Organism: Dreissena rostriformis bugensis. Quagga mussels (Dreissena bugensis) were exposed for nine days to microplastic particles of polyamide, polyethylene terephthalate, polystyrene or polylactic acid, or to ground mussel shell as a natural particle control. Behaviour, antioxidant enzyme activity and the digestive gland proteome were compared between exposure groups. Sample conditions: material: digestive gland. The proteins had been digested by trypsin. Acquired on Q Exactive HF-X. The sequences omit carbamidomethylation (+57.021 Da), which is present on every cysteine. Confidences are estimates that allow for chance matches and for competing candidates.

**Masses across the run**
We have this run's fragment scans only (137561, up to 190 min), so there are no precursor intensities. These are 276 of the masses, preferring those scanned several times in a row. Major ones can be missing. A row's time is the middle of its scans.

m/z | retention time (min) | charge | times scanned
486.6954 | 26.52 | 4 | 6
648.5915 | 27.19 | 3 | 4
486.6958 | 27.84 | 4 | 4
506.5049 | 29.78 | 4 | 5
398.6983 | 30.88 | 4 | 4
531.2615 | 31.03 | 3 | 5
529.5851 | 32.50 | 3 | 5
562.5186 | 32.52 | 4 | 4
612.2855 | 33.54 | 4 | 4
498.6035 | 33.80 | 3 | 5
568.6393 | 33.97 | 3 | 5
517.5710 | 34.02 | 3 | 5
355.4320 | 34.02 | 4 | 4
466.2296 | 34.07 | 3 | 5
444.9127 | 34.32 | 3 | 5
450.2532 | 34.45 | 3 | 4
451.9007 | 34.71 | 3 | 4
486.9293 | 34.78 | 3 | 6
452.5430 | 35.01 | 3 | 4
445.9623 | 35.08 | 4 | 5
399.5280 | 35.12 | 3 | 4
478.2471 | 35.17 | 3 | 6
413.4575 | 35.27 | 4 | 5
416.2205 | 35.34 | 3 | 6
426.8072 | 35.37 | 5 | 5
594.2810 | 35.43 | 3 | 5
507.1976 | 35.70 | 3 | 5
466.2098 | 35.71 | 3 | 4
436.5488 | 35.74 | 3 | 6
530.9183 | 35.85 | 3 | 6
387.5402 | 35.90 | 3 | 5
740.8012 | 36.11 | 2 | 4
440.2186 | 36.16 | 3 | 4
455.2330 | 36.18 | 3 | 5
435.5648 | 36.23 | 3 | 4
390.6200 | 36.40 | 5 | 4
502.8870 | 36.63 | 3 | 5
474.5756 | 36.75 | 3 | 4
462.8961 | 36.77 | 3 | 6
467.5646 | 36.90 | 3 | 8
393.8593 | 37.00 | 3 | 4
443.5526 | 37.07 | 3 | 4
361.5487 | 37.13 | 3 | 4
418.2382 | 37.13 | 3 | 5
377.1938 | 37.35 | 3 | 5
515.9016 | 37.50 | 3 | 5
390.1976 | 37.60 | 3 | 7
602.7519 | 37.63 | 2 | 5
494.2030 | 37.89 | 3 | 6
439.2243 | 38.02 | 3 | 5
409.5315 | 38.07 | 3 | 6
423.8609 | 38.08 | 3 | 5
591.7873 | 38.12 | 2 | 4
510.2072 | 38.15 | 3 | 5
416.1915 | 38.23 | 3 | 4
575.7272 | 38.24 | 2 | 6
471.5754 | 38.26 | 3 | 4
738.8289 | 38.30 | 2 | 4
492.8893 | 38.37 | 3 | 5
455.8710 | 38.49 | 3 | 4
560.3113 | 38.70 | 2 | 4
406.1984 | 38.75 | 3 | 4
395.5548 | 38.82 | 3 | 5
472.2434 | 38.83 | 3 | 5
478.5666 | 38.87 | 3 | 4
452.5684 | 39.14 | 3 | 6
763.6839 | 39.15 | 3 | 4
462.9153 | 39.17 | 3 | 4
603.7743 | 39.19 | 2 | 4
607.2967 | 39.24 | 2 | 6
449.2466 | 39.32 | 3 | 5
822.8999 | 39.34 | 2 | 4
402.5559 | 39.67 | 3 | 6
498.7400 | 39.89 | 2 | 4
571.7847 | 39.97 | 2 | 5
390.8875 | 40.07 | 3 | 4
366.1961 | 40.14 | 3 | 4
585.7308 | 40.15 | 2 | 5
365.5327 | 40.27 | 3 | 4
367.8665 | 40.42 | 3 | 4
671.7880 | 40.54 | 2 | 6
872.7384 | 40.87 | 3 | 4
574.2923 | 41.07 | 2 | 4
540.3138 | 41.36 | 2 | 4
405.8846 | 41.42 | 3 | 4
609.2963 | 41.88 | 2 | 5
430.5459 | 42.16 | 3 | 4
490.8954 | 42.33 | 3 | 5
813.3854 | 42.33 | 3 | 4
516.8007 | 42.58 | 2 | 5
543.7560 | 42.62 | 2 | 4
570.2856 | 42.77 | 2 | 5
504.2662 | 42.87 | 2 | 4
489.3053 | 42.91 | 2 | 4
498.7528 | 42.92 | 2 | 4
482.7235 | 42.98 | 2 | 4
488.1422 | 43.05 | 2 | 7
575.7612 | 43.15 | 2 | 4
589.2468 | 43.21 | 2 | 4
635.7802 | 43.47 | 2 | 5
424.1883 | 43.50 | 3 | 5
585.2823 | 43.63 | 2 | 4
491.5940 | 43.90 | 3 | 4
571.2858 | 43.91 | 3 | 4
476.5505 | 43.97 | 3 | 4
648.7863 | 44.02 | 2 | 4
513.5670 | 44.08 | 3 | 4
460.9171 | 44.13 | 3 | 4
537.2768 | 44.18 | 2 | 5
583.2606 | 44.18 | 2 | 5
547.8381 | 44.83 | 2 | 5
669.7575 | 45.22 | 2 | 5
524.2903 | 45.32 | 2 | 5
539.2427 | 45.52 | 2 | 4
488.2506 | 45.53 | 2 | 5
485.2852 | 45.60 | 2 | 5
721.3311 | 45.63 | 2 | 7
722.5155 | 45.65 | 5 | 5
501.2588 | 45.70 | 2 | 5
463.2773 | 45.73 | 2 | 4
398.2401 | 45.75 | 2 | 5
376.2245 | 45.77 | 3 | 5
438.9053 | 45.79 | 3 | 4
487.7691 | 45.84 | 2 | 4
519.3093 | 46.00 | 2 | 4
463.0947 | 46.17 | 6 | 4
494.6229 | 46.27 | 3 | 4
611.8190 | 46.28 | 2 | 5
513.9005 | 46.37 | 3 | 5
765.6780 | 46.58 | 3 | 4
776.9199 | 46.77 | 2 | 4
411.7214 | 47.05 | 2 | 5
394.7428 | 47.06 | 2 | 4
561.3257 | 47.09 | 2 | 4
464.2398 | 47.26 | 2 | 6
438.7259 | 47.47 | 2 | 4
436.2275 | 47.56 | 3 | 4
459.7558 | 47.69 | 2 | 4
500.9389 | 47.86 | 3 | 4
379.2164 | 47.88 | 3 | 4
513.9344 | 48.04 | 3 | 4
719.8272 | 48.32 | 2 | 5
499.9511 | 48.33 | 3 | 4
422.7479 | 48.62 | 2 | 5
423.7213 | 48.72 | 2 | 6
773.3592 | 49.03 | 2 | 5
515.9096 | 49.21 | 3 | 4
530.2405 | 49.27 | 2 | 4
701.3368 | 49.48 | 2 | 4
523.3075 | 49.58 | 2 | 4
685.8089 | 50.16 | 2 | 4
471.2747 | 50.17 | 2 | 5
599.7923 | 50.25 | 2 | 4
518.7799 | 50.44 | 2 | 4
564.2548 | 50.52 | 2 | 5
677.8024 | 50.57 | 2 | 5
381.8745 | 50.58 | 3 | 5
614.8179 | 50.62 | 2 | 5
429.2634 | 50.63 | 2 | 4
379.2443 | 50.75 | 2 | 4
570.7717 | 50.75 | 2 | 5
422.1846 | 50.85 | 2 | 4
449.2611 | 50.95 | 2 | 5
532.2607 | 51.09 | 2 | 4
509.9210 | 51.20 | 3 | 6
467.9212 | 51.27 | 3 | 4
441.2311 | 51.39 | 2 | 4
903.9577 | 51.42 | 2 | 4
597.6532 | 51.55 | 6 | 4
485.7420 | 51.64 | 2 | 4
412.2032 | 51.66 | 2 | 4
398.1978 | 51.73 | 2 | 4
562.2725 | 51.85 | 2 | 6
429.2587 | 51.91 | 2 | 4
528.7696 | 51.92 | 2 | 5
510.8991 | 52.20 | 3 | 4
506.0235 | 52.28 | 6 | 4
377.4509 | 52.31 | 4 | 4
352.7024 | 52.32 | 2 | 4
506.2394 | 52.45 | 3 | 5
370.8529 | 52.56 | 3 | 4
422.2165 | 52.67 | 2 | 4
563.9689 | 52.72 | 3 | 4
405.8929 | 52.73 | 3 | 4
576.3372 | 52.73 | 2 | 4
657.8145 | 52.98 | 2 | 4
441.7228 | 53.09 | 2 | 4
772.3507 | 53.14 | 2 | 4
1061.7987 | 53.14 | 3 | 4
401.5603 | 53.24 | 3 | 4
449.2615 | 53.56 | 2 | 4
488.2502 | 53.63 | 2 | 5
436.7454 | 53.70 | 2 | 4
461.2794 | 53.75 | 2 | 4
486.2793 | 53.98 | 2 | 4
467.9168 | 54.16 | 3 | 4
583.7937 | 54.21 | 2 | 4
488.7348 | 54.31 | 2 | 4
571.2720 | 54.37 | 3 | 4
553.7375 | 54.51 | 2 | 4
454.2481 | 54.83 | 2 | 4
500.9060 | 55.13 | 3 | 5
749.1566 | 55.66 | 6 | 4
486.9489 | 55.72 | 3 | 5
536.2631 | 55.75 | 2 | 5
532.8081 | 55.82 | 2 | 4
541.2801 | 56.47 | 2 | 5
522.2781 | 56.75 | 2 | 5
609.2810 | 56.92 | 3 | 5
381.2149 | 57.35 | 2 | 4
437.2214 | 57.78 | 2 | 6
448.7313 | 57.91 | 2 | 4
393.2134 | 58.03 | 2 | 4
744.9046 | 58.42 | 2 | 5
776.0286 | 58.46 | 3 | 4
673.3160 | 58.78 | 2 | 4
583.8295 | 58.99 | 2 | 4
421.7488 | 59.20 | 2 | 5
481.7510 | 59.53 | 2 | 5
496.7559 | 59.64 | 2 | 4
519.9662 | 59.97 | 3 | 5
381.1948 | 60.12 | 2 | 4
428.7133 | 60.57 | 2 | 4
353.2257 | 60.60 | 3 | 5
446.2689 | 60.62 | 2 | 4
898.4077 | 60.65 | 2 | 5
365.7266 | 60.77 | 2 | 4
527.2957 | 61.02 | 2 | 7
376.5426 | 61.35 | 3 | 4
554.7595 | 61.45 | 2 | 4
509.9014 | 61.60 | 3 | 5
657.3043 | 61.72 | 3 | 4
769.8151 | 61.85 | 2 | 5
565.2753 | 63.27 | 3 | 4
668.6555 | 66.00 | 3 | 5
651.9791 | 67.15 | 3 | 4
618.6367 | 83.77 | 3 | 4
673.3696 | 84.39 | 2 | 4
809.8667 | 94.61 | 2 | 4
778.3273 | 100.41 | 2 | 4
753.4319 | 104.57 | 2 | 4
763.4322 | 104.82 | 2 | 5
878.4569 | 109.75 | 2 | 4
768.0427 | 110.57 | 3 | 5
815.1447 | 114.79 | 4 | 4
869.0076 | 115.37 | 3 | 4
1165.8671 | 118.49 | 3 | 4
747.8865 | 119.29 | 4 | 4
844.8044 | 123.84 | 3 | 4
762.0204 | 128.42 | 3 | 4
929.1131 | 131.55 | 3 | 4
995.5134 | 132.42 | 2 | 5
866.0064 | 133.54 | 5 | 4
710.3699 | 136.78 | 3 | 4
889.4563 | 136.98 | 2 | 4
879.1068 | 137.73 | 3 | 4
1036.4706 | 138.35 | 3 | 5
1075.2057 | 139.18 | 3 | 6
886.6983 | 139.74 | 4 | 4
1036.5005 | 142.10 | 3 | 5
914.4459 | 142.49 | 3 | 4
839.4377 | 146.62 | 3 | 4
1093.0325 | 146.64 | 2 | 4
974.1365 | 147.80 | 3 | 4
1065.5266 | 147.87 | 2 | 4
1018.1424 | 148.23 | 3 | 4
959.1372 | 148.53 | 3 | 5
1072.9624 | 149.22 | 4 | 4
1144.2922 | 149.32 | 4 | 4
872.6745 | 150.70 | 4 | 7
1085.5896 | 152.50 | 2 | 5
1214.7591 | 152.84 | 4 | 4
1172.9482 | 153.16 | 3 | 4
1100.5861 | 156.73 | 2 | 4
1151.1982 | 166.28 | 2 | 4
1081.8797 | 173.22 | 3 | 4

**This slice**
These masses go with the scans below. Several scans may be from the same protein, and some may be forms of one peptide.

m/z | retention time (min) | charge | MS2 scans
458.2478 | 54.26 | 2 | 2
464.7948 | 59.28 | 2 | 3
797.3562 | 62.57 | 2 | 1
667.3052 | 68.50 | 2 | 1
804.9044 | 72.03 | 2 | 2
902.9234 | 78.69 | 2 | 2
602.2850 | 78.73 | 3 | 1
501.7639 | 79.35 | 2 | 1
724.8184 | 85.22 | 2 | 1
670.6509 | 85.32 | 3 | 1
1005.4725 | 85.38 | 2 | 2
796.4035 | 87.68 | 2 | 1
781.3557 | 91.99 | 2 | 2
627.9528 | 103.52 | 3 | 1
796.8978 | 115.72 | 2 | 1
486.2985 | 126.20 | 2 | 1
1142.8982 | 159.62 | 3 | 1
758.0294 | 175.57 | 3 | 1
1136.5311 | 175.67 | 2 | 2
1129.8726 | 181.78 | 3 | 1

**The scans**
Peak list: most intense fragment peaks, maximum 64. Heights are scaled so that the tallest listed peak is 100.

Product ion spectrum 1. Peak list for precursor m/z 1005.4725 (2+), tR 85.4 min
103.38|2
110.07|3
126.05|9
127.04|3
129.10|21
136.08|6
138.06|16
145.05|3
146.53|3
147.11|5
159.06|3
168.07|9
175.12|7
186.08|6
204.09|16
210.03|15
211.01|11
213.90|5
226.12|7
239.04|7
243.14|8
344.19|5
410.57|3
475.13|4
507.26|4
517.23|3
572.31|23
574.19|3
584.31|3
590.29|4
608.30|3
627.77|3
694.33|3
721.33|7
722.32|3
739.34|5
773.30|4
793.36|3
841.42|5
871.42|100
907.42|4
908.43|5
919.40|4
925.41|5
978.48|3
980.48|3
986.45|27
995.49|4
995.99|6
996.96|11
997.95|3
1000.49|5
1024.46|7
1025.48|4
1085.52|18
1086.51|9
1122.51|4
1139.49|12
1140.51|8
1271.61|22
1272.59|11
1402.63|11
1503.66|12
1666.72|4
Explained peaks: 136.08 immonium Y, 175.12 y1, 226.12 b2-NH3, 243.14 b2, 344.19 b3, 507.26 b4, 572.31 y5, 590.29 b5-H2O, 608.30 b5, 627.77 y11-NH3^2, 721.33 b6-H2O, 722.32 b6-NH3, 739.34 b6, 871.42 y8, 907.42 b7-H2O, 925.41 b7, 986.45 y9, 996.96 parent-NH3^2, 1024.46 b8, 1085.52 y10, 1122.51 b9-NH3, 1139.49 b9, 1271.61 y11, 1402.63 y12, 1503.66 y13, 1666.72 y14
Interpretation: KNTYTMWVDPSDNSPVR, 99%
From: Counting factor associated protein D (DPMN_137614, A0A9D4JHU1, Dreissena polymorpha)

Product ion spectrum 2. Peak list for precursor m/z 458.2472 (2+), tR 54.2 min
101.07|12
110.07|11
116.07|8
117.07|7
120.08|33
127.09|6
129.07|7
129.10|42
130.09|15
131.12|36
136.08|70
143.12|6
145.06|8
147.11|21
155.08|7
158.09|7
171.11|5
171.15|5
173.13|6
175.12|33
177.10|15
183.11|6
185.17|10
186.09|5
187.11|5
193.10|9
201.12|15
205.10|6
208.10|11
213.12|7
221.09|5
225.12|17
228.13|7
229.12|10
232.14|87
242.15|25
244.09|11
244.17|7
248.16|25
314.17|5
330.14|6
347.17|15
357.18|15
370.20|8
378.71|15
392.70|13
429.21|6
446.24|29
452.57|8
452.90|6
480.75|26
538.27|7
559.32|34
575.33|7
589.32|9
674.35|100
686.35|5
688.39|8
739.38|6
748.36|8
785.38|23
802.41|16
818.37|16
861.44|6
Explained peaks: 101.07 immonium Q, 158.09 y1-NH3, 175.12 y1, 201.12 internal DI-CO, 225.12 b2-NH3, 229.12 internal DI, 232.14 y2, 242.15 b2, 244.09 internal QD, 330.14 y3-NH3, 347.17 y3, 357.18 b3, 392.70 y7-H2O^2, 429.21 y4-NH3, 446.24 y4, 559.32 y5, 674.35 y6, 785.38 y7-NH3, 802.41 y7
Interpretation: LQDIVDGR, 99%
From: Counting factor associated protein D (DPMN_137614, A0A9D4JHU1, Dreissena polymorpha)

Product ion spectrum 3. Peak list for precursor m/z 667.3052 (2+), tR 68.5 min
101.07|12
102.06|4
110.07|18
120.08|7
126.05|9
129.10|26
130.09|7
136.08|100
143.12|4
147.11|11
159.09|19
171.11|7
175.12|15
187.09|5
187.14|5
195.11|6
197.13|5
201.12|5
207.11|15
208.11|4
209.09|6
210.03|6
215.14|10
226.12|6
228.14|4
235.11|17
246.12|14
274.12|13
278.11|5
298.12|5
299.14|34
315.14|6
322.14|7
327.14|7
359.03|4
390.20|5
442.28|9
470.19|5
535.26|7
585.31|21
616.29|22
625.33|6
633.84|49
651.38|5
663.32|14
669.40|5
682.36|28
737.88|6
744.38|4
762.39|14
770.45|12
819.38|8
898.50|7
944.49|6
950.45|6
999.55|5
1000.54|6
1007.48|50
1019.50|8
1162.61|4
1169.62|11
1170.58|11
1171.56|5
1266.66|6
Explained peaks: 101.07 immonium Q, 136.08 immonium Y, 175.12 y1, 278.11 internal YGG, 299.14 a2, 327.14 b2, 535.26 y4, 663.32 y5, 744.38 y6-H2O, 762.39 y6, 950.45 y8, 1007.48 y9
Interpretation: YYGGMVQTMQR, 99%
From: Counting factor associated protein D (DPMN_137614, A0A9D4JHU1, Dreissena polymorpha)

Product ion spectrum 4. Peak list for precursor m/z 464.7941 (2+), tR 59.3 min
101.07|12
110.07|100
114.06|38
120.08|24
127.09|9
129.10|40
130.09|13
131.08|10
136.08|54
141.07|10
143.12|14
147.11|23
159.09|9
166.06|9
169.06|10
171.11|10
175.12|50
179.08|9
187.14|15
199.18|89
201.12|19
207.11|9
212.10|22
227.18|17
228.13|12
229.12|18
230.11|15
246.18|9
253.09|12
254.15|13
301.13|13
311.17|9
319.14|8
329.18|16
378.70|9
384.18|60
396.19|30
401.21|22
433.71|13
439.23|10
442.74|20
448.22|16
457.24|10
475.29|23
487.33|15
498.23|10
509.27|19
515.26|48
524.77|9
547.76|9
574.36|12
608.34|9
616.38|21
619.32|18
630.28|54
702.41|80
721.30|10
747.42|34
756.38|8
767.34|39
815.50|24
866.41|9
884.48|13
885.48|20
Explained peaks: 101.07 immonium Q, 129.10 y1-H2O, 130.09 y1-NH3, 147.11 y1, 199.18 a2, 227.18 b2, 228.13 internal GAV, 246.18 y2, 311.17 internal VTQ-H2O, 329.18 internal VTQ, 475.29 y4, 574.36 y5, 702.41 y7, 815.50 y8
Interpretation: ILGAVTQVK, 99%
From: Counting factor associated protein D (DPMN_137614, A0A9D4JHU1, Dreissena polymorpha)
Apparently also in the isolation window: QGIDLVHDNPER [z=3] - 175.12 y1, 401.21 y3, 515.26 y4, 630.28 y5, 767.34 y6, 866.41 y7

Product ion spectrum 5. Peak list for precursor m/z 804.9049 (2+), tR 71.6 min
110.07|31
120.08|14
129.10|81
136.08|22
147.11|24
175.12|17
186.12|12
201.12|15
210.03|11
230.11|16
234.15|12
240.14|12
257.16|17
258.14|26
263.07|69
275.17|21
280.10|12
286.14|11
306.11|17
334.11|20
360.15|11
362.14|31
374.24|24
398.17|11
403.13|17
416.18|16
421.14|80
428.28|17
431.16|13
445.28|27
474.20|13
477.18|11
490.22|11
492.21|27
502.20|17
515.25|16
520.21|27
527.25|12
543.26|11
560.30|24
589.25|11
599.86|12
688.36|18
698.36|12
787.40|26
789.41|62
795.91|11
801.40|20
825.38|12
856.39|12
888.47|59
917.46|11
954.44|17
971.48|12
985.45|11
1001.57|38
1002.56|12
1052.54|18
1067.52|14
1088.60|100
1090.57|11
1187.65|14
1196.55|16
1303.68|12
Explained peaks: 129.10 y1-H2O, 147.11 y1, 201.12 internal SL, 230.11 internal TQ, 257.16 y2-H2O, 258.14 y2-NH3, 263.07 internal M(+15.99)D, 275.17 y2, 286.14 internal DAV, 306.11 b3, 334.11 internal AM(+15.99)D, 362.14 internal M(+15.99)DV, 374.24 y3, 403.13 b4-H2O, 416.18 internal TQDA, 421.14 b4, 445.28 y4, 492.21 a5, 502.20 b5-H2O, 520.21 b5, 560.30 y5, 688.36 y6, 789.41 y7, 888.47 y8, 1001.57 y9, 1088.60 y10, 1187.65 y11
Interpretation: SAM(+15.99)DVSLVTQDAVQK via the M+1 peak, 99%
From: Vitellogenin domain-containing protein (DPMN_026668, A0A9D4LTV2, Dreissena polymorpha)

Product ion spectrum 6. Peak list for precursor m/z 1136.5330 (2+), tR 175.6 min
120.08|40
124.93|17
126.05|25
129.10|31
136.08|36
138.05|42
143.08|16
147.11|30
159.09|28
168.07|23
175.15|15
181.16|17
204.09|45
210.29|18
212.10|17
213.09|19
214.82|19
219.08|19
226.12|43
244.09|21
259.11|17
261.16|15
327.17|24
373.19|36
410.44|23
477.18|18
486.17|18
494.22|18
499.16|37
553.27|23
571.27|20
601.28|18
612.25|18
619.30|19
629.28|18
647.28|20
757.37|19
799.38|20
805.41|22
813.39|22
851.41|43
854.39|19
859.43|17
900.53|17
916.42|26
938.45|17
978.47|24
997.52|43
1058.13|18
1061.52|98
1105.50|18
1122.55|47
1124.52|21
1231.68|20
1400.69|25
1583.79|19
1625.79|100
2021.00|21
Explained peaks: 120.08 immonium F, 129.10 y1-H2O, 147.11 y1, 219.08 b2, 373.19 internal PQF, 477.18 b5, 553.27 y10-NH3^2, 629.28 b7-H2O, 647.28 b7, 813.39 y14^2, 851.41 y7, 854.39 b9-H2O, 1122.55 y10, 1400.69 y12, 1625.79 y14
Interpretation: SMGNSGLPQFMGTIFEAVQ(+0.98)EK, 80% / another sequence or form, 20%
From: Vitellogenin domain-containing protein (DPMN_026668, A0A9D4LTV2, Dreissena polymorpha), if the peptide is right

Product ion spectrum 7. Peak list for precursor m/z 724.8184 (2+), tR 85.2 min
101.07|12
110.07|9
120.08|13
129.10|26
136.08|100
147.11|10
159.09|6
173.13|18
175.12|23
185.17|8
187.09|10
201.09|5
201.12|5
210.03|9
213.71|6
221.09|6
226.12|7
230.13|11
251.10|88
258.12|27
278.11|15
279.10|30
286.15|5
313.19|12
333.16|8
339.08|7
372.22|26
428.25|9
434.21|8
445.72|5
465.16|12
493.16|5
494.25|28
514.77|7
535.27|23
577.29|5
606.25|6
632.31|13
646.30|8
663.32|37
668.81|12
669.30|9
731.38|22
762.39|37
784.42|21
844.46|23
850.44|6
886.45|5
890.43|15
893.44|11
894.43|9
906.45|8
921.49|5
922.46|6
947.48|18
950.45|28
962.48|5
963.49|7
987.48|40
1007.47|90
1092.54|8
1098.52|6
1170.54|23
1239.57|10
Compared with scan 3, this peptide measures about 115.03 Da heavier. The peaks in common include scan 3's y1, y4, y5, y6, y8 and y9.
Explained peaks: 101.07 immonium Q, 136.08 immonium Y, 175.12 y1, 221.09 internal YG, 251.10 a2, 278.11 internal YGG, 279.10 b2, 286.15 y2-NH3, 434.21 y3, 535.27 y4, 646.30 y5-NH3, 663.32 y5, 762.39 y6, 893.44 y7, 950.45 y8, 1007.47 y9, 1170.54 y10
Interpretation: DYYGGMVQTMQR, 99%
From: Counting factor associated protein D (DPMN_137614, A0A9D4JHU1, Dreissena polymorpha)

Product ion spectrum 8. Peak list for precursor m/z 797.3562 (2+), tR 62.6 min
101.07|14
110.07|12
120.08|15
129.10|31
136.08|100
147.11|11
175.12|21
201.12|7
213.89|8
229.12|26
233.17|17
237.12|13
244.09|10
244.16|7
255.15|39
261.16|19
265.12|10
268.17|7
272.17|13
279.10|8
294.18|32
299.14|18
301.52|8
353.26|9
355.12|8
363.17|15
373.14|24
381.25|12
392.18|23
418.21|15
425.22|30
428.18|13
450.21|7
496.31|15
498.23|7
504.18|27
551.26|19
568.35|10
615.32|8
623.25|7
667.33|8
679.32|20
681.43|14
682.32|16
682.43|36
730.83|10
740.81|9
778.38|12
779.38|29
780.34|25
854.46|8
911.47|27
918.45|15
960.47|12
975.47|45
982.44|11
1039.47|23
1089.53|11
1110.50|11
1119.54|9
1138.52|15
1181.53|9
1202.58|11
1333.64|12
Explained peaks: 101.07 immonium Q, 136.08 immonium Y, 175.12 y1, 201.12 a2, 229.12 b2, 392.18 b3, 450.21 y3, 551.26 y4, 615.32 y5-CH4SO, 679.32 y5, 740.81 y12^2, 778.38 y6, 918.45 y8-CH4SO, 975.47 y9-CH4SO, 982.44 y8, 1039.47 y9, 1138.52 y10-CH4SO
Interpretation: IDYYGGM(+15.99)VQTM(+15.99)QR, 99%
From: Counting factor associated protein D (DPMN_137614, A0A9D4JHU1, Dreissena polymorpha)

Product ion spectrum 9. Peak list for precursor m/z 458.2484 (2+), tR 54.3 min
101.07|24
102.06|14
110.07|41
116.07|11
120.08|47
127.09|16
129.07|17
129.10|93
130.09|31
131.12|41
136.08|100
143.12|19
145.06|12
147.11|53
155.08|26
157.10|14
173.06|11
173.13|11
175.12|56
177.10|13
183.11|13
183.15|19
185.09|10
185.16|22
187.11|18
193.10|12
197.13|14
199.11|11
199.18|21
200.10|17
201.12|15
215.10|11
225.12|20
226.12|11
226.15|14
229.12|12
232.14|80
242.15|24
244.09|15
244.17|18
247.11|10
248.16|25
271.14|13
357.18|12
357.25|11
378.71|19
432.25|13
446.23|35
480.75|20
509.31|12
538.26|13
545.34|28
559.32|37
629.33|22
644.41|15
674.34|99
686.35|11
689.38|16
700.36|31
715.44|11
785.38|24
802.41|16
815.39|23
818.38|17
Same precursor as scan 2 and at about the same time. The peaks in common include that scan's b2, b3, y1, y2, y4, y5, y6 and y7.
Explained peaks: 101.07 immonium Q, 175.12 y1, 225.12 b2-NH3, 232.14 y2, 242.15 b2, 357.18 b3, 446.23 y4, 559.32 y5, 674.34 y6, 785.38 y7-NH3, 802.41 y7
Interpretation: LQDIVDGR, 99%
From: Counting factor associated protein D (DPMN_137614, A0A9D4JHU1, Dreissena polymorpha)

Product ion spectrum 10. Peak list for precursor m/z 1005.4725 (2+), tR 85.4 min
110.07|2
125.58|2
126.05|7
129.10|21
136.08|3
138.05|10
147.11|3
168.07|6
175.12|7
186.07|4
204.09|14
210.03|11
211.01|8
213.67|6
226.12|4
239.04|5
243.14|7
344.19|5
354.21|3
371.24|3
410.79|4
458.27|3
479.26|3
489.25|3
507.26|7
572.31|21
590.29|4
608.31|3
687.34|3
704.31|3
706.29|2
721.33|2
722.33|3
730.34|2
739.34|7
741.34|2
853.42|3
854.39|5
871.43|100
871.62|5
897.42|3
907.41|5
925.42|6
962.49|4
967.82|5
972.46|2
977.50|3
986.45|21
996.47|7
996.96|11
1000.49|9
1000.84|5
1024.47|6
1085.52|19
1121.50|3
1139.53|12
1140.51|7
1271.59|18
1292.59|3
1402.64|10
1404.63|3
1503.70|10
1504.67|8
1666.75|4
Same precursor as scan 1 and at about the same time. Shared peaks include that scan's y5, y8, y9, y10, y11, y12, y13 and y14.
Explained peaks: 136.08 immonium Y, 175.12 y1, 226.12 b2-NH3, 243.14 b2, 344.19 b3, 354.21 y3-NH3, 371.24 y3, 458.27 y4, 479.26 a4, 489.25 b4-H2O, 507.26 b4, 572.31 y5, 590.29 b5-H2O, 608.31 b5, 687.34 y6, 721.33 b6-H2O, 722.33 b6-NH3, 739.34 b6, 853.42 y8-H2O, 854.39 y8-NH3, 871.43 y8, 907.41 b7-H2O, 925.42 b7, 986.45 y9, 996.47 parent-H2O^2, 996.96 parent-NH3^2, 1085.52 y10, 1121.50 b9-H2O, 1139.53 b9, 1271.59 y11, 1402.64 y12, 1503.70 y13, 1666.75 y14
Interpretation: KNTYTMWVDPSDNSPVR, 99%
From: Counting factor associated protein D (DPMN_137614, A0A9D4JHU1, Dreissena polymorpha)

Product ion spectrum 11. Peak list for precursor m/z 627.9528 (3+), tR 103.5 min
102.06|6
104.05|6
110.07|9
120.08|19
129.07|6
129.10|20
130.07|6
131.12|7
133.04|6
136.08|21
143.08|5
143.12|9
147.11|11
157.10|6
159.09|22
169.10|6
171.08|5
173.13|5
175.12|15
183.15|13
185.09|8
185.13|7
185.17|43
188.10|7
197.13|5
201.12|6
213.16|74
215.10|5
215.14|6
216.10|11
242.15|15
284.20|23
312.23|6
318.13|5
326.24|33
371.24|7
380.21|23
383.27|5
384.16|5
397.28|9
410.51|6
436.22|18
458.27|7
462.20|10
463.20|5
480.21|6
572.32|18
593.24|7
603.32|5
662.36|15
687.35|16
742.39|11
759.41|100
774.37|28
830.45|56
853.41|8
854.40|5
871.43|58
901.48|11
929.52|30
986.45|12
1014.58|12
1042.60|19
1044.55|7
Compared with scan 1, the neutral mass is about 128.09 Da lighter. Shared peaks include scan 1's y1, y5, y8 and y9. Shifted by that mass: scan 1's b3 to 216.10 (b2 here), b5 to 480.21 (b4 here).
Explained peaks: 104.05 immonium M, 136.08 immonium Y, 159.09 immonium W, 175.12 y1, 188.10 a2, 216.10 b2, 371.24 y3, 436.22 y8^2, 458.27 y4, 462.20 b4-H2O, 480.21 b4, 572.32 y5, 593.24 b5-H2O, 687.35 y6, 774.37 y7, 853.41 y8-H2O, 854.40 y8-NH3, 871.43 y8, 986.45 y9
Interpretation: NTYTMWVDPSDNSPVR, 99%
From: Counting factor associated protein D (DPMN_137614, A0A9D4JHU1, Dreissena polymorpha)

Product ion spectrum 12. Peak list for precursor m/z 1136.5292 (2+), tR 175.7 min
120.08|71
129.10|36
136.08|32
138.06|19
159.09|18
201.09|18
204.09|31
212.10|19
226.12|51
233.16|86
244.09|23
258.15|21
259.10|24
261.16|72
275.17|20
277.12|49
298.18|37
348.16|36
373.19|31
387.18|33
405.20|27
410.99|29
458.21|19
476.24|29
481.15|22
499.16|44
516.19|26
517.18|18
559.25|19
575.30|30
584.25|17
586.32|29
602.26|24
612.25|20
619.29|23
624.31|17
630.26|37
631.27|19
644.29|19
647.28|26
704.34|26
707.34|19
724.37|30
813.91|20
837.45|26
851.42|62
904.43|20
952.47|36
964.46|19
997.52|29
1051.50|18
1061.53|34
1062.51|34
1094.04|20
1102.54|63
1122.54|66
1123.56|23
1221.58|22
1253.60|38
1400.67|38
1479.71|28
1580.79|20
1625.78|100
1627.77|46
Explained peaks: 120.08 immonium F, 129.10 y1-H2O, 258.15 y2-H2O, 259.10 internal GNS, 348.16 internal FEA, 373.19 internal PQF, 387.18 y3-H2O, 405.20 y3, 516.19 b6-H2O, 517.18 b6-NH3, 575.30 y5, 630.26 b7-NH3, 647.28 b7, 704.34 y6, 851.42 y7, 1253.60 y11, 1400.67 y12, 1625.78 y14
Interpretation: SMGNSGLPQFMGTIFEAVQ(+0.98)EK, 90%
From: Vitellogenin domain-containing protein (DPMN_026668, A0A9D4LTV2, Dreissena polymorpha)

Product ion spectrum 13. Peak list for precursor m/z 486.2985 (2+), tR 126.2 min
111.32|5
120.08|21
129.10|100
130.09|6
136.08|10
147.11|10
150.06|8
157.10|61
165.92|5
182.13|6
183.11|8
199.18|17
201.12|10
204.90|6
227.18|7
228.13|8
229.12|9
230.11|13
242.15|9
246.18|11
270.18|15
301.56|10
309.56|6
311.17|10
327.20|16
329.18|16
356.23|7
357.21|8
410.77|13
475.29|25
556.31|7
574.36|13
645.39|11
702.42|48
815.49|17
Compared with scan 4, this peptide measures about 43.01 Da heavier. Recurring here: that scan's y1, y2, y4, y5, y7 and y8. Shifted by that mass: scan 4's b2 to 270.18.
Explained peaks: 129.10 a1, 130.09 y1-NH3, 147.11 y1, 157.10 b1, 183.11 internal VT-H2O, 201.12 internal VT, 228.13 internal QV, 230.11 internal TQ, 242.15 internal LGA, 246.18 y2, 270.18 b2, 311.17 internal VTQ-H2O, 327.20 b3, 329.18 internal VTQ, 356.23 y3-H2O, 357.21 y3-NH3, 475.29 y4, 574.36 y5, 645.39 y6, 702.42 y7, 815.49 y8
Interpretation: (+43.01)-ILGAVTQVK, 90%
From: Counting factor associated protein D (DPMN_137614, A0A9D4JHU1, Dreissena polymorpha)

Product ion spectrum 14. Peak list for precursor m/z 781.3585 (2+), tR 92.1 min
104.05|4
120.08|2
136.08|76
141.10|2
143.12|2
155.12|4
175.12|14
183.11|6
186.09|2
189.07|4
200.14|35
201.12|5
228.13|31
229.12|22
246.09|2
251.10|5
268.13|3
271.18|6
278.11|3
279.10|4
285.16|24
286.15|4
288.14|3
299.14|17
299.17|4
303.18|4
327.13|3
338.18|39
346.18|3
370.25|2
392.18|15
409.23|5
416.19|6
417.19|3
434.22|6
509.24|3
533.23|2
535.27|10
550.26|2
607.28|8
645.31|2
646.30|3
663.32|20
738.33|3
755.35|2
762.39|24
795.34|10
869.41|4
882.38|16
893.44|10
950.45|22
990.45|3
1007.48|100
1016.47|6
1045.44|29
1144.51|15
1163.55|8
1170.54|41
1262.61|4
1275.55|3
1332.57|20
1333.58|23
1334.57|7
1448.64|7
Relative to scan 8, this peptide measures about 32.00 Da lighter. The peaks in common include that scan's b2, b3 and y1. Shifted by that mass: scan 8's y8 to 950.45, y9 to 1007.48.
Explained peaks: 104.05 immonium M, 136.08 immonium Y, 175.12 y1, 189.07 internal GM, 200.14 internal VQ-CO, 201.12 a2, 228.13 internal VQ, 229.12 b2, 246.09 internal GGM, 251.10 internal DY-CO, 278.11 internal YGG, 279.10 internal DY, 286.15 y2-NH3, 288.14 internal GMV, 299.14 internal YY-CO, 303.18 y2, 327.13 internal YY, 392.18 b3, 416.19 internal GMVQ, 417.19 y3-NH3, 434.22 y3, 535.27 y4, 645.31 y5-H2O, 646.30 y5-NH3, 663.32 y5, 762.39 y6, 893.44 y7, 950.45 y8, 990.45 y9-NH3, 1007.48 y9, 1170.54 y10
Interpretation: IDYYGGMVQTMQR, 99%
From: Counting factor associated protein D (DPMN_137614, A0A9D4JHU1, Dreissena polymorpha)

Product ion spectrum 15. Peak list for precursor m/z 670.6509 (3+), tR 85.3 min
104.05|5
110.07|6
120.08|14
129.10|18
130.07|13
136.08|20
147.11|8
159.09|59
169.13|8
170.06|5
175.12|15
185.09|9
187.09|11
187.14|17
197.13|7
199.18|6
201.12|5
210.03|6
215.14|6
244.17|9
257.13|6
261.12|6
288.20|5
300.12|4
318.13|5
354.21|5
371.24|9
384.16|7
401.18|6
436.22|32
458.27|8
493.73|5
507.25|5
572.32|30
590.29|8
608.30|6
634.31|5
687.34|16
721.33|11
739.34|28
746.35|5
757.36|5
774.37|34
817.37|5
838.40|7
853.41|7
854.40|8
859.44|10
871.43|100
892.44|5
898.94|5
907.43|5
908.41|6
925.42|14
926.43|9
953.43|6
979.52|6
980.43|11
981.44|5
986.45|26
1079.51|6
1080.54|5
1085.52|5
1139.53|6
Same neutral mass as scan 1, at another charge and at about the same time. The peaks in common include scan 1's b5, b6, b7, y1, y5, y8, y9 and y10.
Explained peaks: 104.05 immonium M, 136.08 immonium Y, 159.09 immonium W, 169.13 internal PV-CO, 175.12 y1, 185.09 internal PS, 197.13 internal PV, 300.12 internal DPS, 318.13 internal MW, 354.21 y3-NH3, 371.24 y3, 401.18 internal WVD, 436.22 y8^2, 458.27 y4, 493.73 y9^2, 507.25 b4, 572.32 y5, 590.29 b5-H2O, 608.30 b5, 687.34 y6, 721.33 b6-H2O, 739.34 b6, 774.37 y7, 853.41 y8-H2O, 854.40 y8-NH3, 871.43 y8, 925.42 b7, 986.45 y9, 1085.52 y10, 1139.53 b9
Interpretation: KNTYTMWVDPSDNSPVR, 99%
From: Counting factor associated protein D (DPMN_137614, A0A9D4JHU1, Dreissena polymorpha)

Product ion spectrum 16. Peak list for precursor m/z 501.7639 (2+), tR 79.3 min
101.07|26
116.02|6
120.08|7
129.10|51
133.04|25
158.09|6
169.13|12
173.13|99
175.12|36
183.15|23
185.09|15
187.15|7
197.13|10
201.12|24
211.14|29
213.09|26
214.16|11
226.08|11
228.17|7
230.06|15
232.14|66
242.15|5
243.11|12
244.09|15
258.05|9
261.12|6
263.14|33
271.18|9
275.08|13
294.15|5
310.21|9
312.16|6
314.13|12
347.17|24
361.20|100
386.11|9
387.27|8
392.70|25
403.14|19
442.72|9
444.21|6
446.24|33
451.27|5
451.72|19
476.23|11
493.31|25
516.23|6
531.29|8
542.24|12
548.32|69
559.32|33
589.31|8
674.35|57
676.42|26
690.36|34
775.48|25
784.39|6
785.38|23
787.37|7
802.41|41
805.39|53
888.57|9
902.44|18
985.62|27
Relative to scan 9, the neutral mass is about 87.03 Da heavier. Shared peaks include that scan's y1, y2, y4, y5, y6 and y7. Shifted by that mass: scan 9's b3 to 444.21 (b4 here).
Explained peaks: 101.07 immonium Q, 158.09 y1-NH3, 173.13 a2, 175.12 y1, 201.12 b2, 232.14 y2, 312.16 b3-NH3, 347.17 y3, 392.70 y7-H2O^2, 444.21 b4, 446.24 y4, 559.32 y5, 674.35 y6, 784.39 y7-H2O, 785.38 y7-NH3, 802.41 y7
Interpretation: SLQDIVDGR, 99%
From: Counting factor associated protein D (DPMN_137614, A0A9D4JHU1, Dreissena polymorpha)

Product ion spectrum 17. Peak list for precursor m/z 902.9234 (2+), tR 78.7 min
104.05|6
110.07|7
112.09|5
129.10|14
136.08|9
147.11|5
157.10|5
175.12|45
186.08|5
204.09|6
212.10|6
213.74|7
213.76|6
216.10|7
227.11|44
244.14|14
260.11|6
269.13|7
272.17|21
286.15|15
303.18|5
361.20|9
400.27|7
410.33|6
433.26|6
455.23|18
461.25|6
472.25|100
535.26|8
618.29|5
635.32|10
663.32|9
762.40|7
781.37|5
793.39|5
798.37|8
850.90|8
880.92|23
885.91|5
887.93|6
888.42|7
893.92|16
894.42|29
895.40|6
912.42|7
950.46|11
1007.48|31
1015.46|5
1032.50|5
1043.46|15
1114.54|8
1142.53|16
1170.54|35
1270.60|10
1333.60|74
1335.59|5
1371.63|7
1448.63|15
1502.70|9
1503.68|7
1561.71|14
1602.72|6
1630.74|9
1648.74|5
Relative to scan 14, the neutral mass is about 243.13 Da heavier. Shared peaks include scan 14's y1, y2, y4, y5, y6, y8, y9 and y10. Moved by the same mass: that scan's b2 to 472.25 (b4 here), b3 to 635.32 (b5 here).
Explained peaks: 104.05 immonium M, 112.09 immonium R-NH3, 136.08 immonium Y, 175.12 y1, 227.11 b2-NH3, 244.14 b2, 260.11 internal MQ, 286.15 y2-NH3, 303.18 y2, 455.23 b4-NH3, 472.25 b4, 535.26 y4, 618.29 b5-NH3, 635.32 b5, 663.32 y5, 762.40 y6, 781.37 y13^2, 798.37 b6, 850.90 y14-NH3^2, 893.92 parent-H2O^2, 894.42 parent-NH3^2, 895.40 b8-NH3, 912.42 b8, 950.46 y8, 1007.48 y9, 1043.46 b9, 1114.54 a10, 1142.53 b10, 1170.54 y10, 1270.60 b11, 1333.60 y11, 1371.63 b12, 1448.63 y12, 1502.70 b13, 1561.71 y13, 1630.74 b14
Interpretation: SRIDYYGGMVQTMQR, 99%
From: Counting factor associated protein D (DPMN_137614, A0A9D4JHU1, Dreissena polymorpha)

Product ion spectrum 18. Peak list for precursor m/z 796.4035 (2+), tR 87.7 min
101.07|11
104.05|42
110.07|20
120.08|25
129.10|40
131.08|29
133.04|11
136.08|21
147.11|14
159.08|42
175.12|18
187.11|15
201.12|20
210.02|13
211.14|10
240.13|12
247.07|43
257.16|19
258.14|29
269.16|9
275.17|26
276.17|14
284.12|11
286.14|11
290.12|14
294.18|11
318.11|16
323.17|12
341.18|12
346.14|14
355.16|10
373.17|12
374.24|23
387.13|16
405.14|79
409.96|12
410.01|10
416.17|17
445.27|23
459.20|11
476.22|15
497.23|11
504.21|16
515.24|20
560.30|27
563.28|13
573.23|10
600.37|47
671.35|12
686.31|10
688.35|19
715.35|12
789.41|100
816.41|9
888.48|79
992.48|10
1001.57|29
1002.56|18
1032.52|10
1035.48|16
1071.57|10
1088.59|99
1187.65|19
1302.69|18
Explained peaks: 101.07 immonium Q, 104.05 immonium M, 129.10 y1-H2O, 131.08 a2, 147.11 y1, 159.08 b2, 187.11 internal VS, 201.12 internal SL, 247.07 internal MD, 257.16 y2-H2O, 258.14 y2-NH3, 275.17 y2, 286.14 internal DAV, 290.12 b3, 318.11 internal AMD, 346.14 internal MDV, 374.24 y3, 387.13 b4-H2O, 405.14 b4, 416.17 internal TQDA, 445.27 y4, 476.22 a5, 504.21 b5, 560.30 y5, 573.23 b6-H2O, 686.31 b7-H2O, 688.35 y6, 789.41 y7, 888.48 y8, 1001.57 y9, 1071.57 y10-NH3, 1088.59 y10, 1187.65 y11, 1302.69 y12
Interpretation: SAMDVSLVTQDAVQK, 99%
From: Vitellogenin domain-containing protein (DPMN_026668, A0A9D4LTV2, Dreissena polymorpha)

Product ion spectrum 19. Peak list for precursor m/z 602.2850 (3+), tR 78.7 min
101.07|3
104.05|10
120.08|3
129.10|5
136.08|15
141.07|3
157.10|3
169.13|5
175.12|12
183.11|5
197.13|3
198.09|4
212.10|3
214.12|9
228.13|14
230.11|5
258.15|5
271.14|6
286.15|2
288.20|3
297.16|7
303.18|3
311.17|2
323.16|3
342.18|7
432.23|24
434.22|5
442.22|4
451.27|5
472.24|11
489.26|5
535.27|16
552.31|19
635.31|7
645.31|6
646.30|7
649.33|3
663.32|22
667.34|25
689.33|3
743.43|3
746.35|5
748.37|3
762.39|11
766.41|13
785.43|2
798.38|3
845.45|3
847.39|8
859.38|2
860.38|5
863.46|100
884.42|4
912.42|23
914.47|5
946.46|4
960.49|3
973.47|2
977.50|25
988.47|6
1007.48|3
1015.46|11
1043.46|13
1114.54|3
The same neutral mass as scan 17, at another charge and at about the same time. Shared peaks include that scan's b8, b9, y1, y2, y4, y5, y6 and y9.
Explained peaks: 101.07 immonium Q, 104.05 immonium M, 136.08 immonium Y, 175.12 y1, 286.15 y2-NH3, 303.18 y2, 323.16 y5-H2O^2, 434.22 y3, 535.27 y4, 635.31 b5, 645.31 y5-H2O, 646.30 y5-NH3, 663.32 y5, 762.39 y6, 798.38 b6, 912.42 b8, 1007.48 y9, 1015.46 a9, 1043.46 b9
Interpretation: SRIDYYGGMVQTMQR, 99%
From: Counting factor associated protein D (DPMN_137614, A0A9D4JHU1, Dreissena polymorpha)

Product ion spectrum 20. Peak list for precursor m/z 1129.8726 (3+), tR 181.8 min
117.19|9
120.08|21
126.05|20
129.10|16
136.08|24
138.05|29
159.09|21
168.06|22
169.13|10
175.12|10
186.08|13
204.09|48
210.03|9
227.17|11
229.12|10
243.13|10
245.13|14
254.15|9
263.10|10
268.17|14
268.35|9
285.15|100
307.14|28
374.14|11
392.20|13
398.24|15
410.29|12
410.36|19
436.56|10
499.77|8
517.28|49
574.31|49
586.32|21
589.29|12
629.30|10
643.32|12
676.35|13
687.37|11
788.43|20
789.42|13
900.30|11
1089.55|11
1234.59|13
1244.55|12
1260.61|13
Explained peaks: no ion series assigned
Interpretation: no peptide assigned

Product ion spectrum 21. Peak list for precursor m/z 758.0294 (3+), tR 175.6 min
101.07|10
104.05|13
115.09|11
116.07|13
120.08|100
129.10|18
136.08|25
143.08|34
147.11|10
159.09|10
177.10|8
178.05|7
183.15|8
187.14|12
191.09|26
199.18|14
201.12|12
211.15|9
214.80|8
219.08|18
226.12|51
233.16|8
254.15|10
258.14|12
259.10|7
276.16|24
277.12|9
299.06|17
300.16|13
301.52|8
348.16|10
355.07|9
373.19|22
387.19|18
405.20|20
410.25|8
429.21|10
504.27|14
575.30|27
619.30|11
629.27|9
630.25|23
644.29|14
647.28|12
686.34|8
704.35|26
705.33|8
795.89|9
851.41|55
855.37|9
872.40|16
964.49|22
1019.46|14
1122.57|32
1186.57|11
Same neutral mass as scan 12, at another charge and at about the same time. Shared peaks include scan 12's b7, y3, y5, y6 and y7.
Explained peaks: 101.07 immonium Q, 104.05 immonium M, 120.08 immonium F, 129.10 y1-H2O, 147.11 y1, 183.15 internal LP-CO, 191.09 a2, 211.15 internal LP, 219.08 b2, 226.12 internal PQ, 258.14 y2-H2O, 259.10 internal GNS, 276.16 y2, 277.12 internal FE, 300.16 internal EAV, 348.16 internal FEA, 373.19 internal PQF, 387.19 y3-H2O, 405.20 y3, 504.27 y4, 575.30 y5, 629.27 b7-H2O, 630.25 b7-NH3, 647.28 b7, 686.34 y6-H2O, 704.35 y6, 851.41 y7, 855.37 b9-NH3, 872.40 b9, 964.49 y8, 1019.46 b10, 1122.57 y10
Interpretation: SMGNSGLPQFMGTIFEAVQ(+0.98)EK, 99%
From: Vitellogenin domain-containing protein (DPMN_026668, A0A9D4LTV2, Dreissena polymorpha)

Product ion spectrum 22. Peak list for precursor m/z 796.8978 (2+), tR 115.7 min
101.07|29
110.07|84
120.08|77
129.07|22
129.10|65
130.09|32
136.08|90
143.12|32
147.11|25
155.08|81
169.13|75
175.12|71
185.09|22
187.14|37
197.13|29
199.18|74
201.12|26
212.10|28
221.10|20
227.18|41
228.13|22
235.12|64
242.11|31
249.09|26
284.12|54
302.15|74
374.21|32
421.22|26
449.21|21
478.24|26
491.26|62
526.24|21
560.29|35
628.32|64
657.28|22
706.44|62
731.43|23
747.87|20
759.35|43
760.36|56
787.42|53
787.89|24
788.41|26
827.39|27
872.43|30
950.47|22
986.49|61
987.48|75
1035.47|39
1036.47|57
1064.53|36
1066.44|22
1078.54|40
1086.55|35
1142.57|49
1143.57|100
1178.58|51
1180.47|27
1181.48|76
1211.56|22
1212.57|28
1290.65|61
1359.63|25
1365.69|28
Explained peaks: 101.07 immonium Q, 136.08 immonium Y, 175.12 y1, 284.12 b3-H2O, 374.21 y3, 560.29 y4, 787.42 y6, 787.89 parent-H2O^2, 950.47 y7, 1064.53 y8, 1178.58 y9
Interpretation: DSVLNNYNLWAQR, 90%
From: Vitellogenin domain-containing protein (DPMN_026668, A0A9D4LTV2, Dreissena polymorpha)

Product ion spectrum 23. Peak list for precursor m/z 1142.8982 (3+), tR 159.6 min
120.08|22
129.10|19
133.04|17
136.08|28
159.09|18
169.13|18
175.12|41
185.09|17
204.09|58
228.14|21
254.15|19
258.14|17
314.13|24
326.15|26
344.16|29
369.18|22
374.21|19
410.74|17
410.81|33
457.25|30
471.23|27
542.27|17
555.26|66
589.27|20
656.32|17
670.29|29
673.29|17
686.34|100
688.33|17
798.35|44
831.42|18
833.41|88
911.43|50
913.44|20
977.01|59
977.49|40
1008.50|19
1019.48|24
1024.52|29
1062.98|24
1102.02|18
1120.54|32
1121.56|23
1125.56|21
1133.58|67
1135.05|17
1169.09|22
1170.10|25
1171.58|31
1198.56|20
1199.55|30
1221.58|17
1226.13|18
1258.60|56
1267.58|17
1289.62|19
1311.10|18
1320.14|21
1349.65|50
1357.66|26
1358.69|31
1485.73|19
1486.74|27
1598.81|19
Explained peaks: no ion series assigned
Interpretation: unassigned

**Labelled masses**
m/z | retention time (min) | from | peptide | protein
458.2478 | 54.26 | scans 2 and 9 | LQDIVDGR | Counting factor associated protein D (A0A9D4JHU1)
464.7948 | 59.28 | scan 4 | ILGAVTQVK | Counting factor associated protein D (A0A9D4JHU1)
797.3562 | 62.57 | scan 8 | IDYYGGM(+15.99)VQTM(+15.99)QR | Counting factor associated protein D (A0A9D4JHU1)
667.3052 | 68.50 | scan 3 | YYGGMVQTMQR | Counting factor associated protein D (A0A9D4JHU1)
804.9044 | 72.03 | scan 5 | SAM(+15.99)DVSLVTQDAVQK via the M+1 peak | Vitellogenin domain-containing protein (A0A9D4LTV2)
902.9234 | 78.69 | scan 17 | SRIDYYGGMVQTMQR | Counting factor associated protein D (A0A9D4JHU1)
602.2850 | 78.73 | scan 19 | SRIDYYGGMVQTMQR | Counting factor associated protein D (A0A9D4JHU1)
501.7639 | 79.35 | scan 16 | SLQDIVDGR | Counting factor associated protein D (A0A9D4JHU1)
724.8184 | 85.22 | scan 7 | DYYGGMVQTMQR | Counting factor associated protein D (A0A9D4JHU1)
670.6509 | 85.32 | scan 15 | KNTYTMWVDPSDNSPVR | Counting factor associated protein D (A0A9D4JHU1)
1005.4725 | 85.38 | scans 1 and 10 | KNTYTMWVDPSDNSPVR | Counting factor associated protein D (A0A9D4JHU1)
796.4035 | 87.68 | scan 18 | SAMDVSLVTQDAVQK | Vitellogenin domain-containing protein (A0A9D4LTV2)
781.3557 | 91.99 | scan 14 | IDYYGGMVQTMQR | Counting factor associated protein D (A0A9D4JHU1)
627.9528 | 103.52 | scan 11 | NTYTMWVDPSDNSPVR | Counting factor associated protein D (A0A9D4JHU1)
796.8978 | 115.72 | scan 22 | DSVLNNYNLWAQR | Vitellogenin domain-containing protein (A0A9D4LTV2)
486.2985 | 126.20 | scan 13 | (+43.01)-ILGAVTQVK | Counting factor associated protein D (A0A9D4JHU1)
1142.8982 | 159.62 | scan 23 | unknown | -
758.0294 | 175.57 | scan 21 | SMGNSGLPQFMGTIFEAVQ(+0.98)EK | Vitellogenin domain-containing protein (A0A9D4LTV2)
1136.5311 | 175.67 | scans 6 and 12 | SMGNSGLPQFMGTIFEAVQ(+0.98)EK | Vitellogenin domain-containing protein (A0A9D4LTV2)
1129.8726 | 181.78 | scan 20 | unknown | -

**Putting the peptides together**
- Scans 1, 2, 3, 4, 7, 8, 9, 10, 11, 13, 14, 15, 16, 17 and 19: 9 peptides of Counting factor associated protein D (DPMN_137614, A0A9D4JHU1, Dreissena polymorpha). These scans cover residues 69-83, 136-144, 159-175 and 342-350 of its 553 residues.
- Scans 5, 12, 18, 21 and 22: 3 peptides of Vitellogenin domain-containing protein (DPMN_026668, A0A9D4LTV2, Dreissena polymorpha). These scans cover residues 472-492, 599-611 and 646-660 of its 886 residues. Scan 6 may belong here too.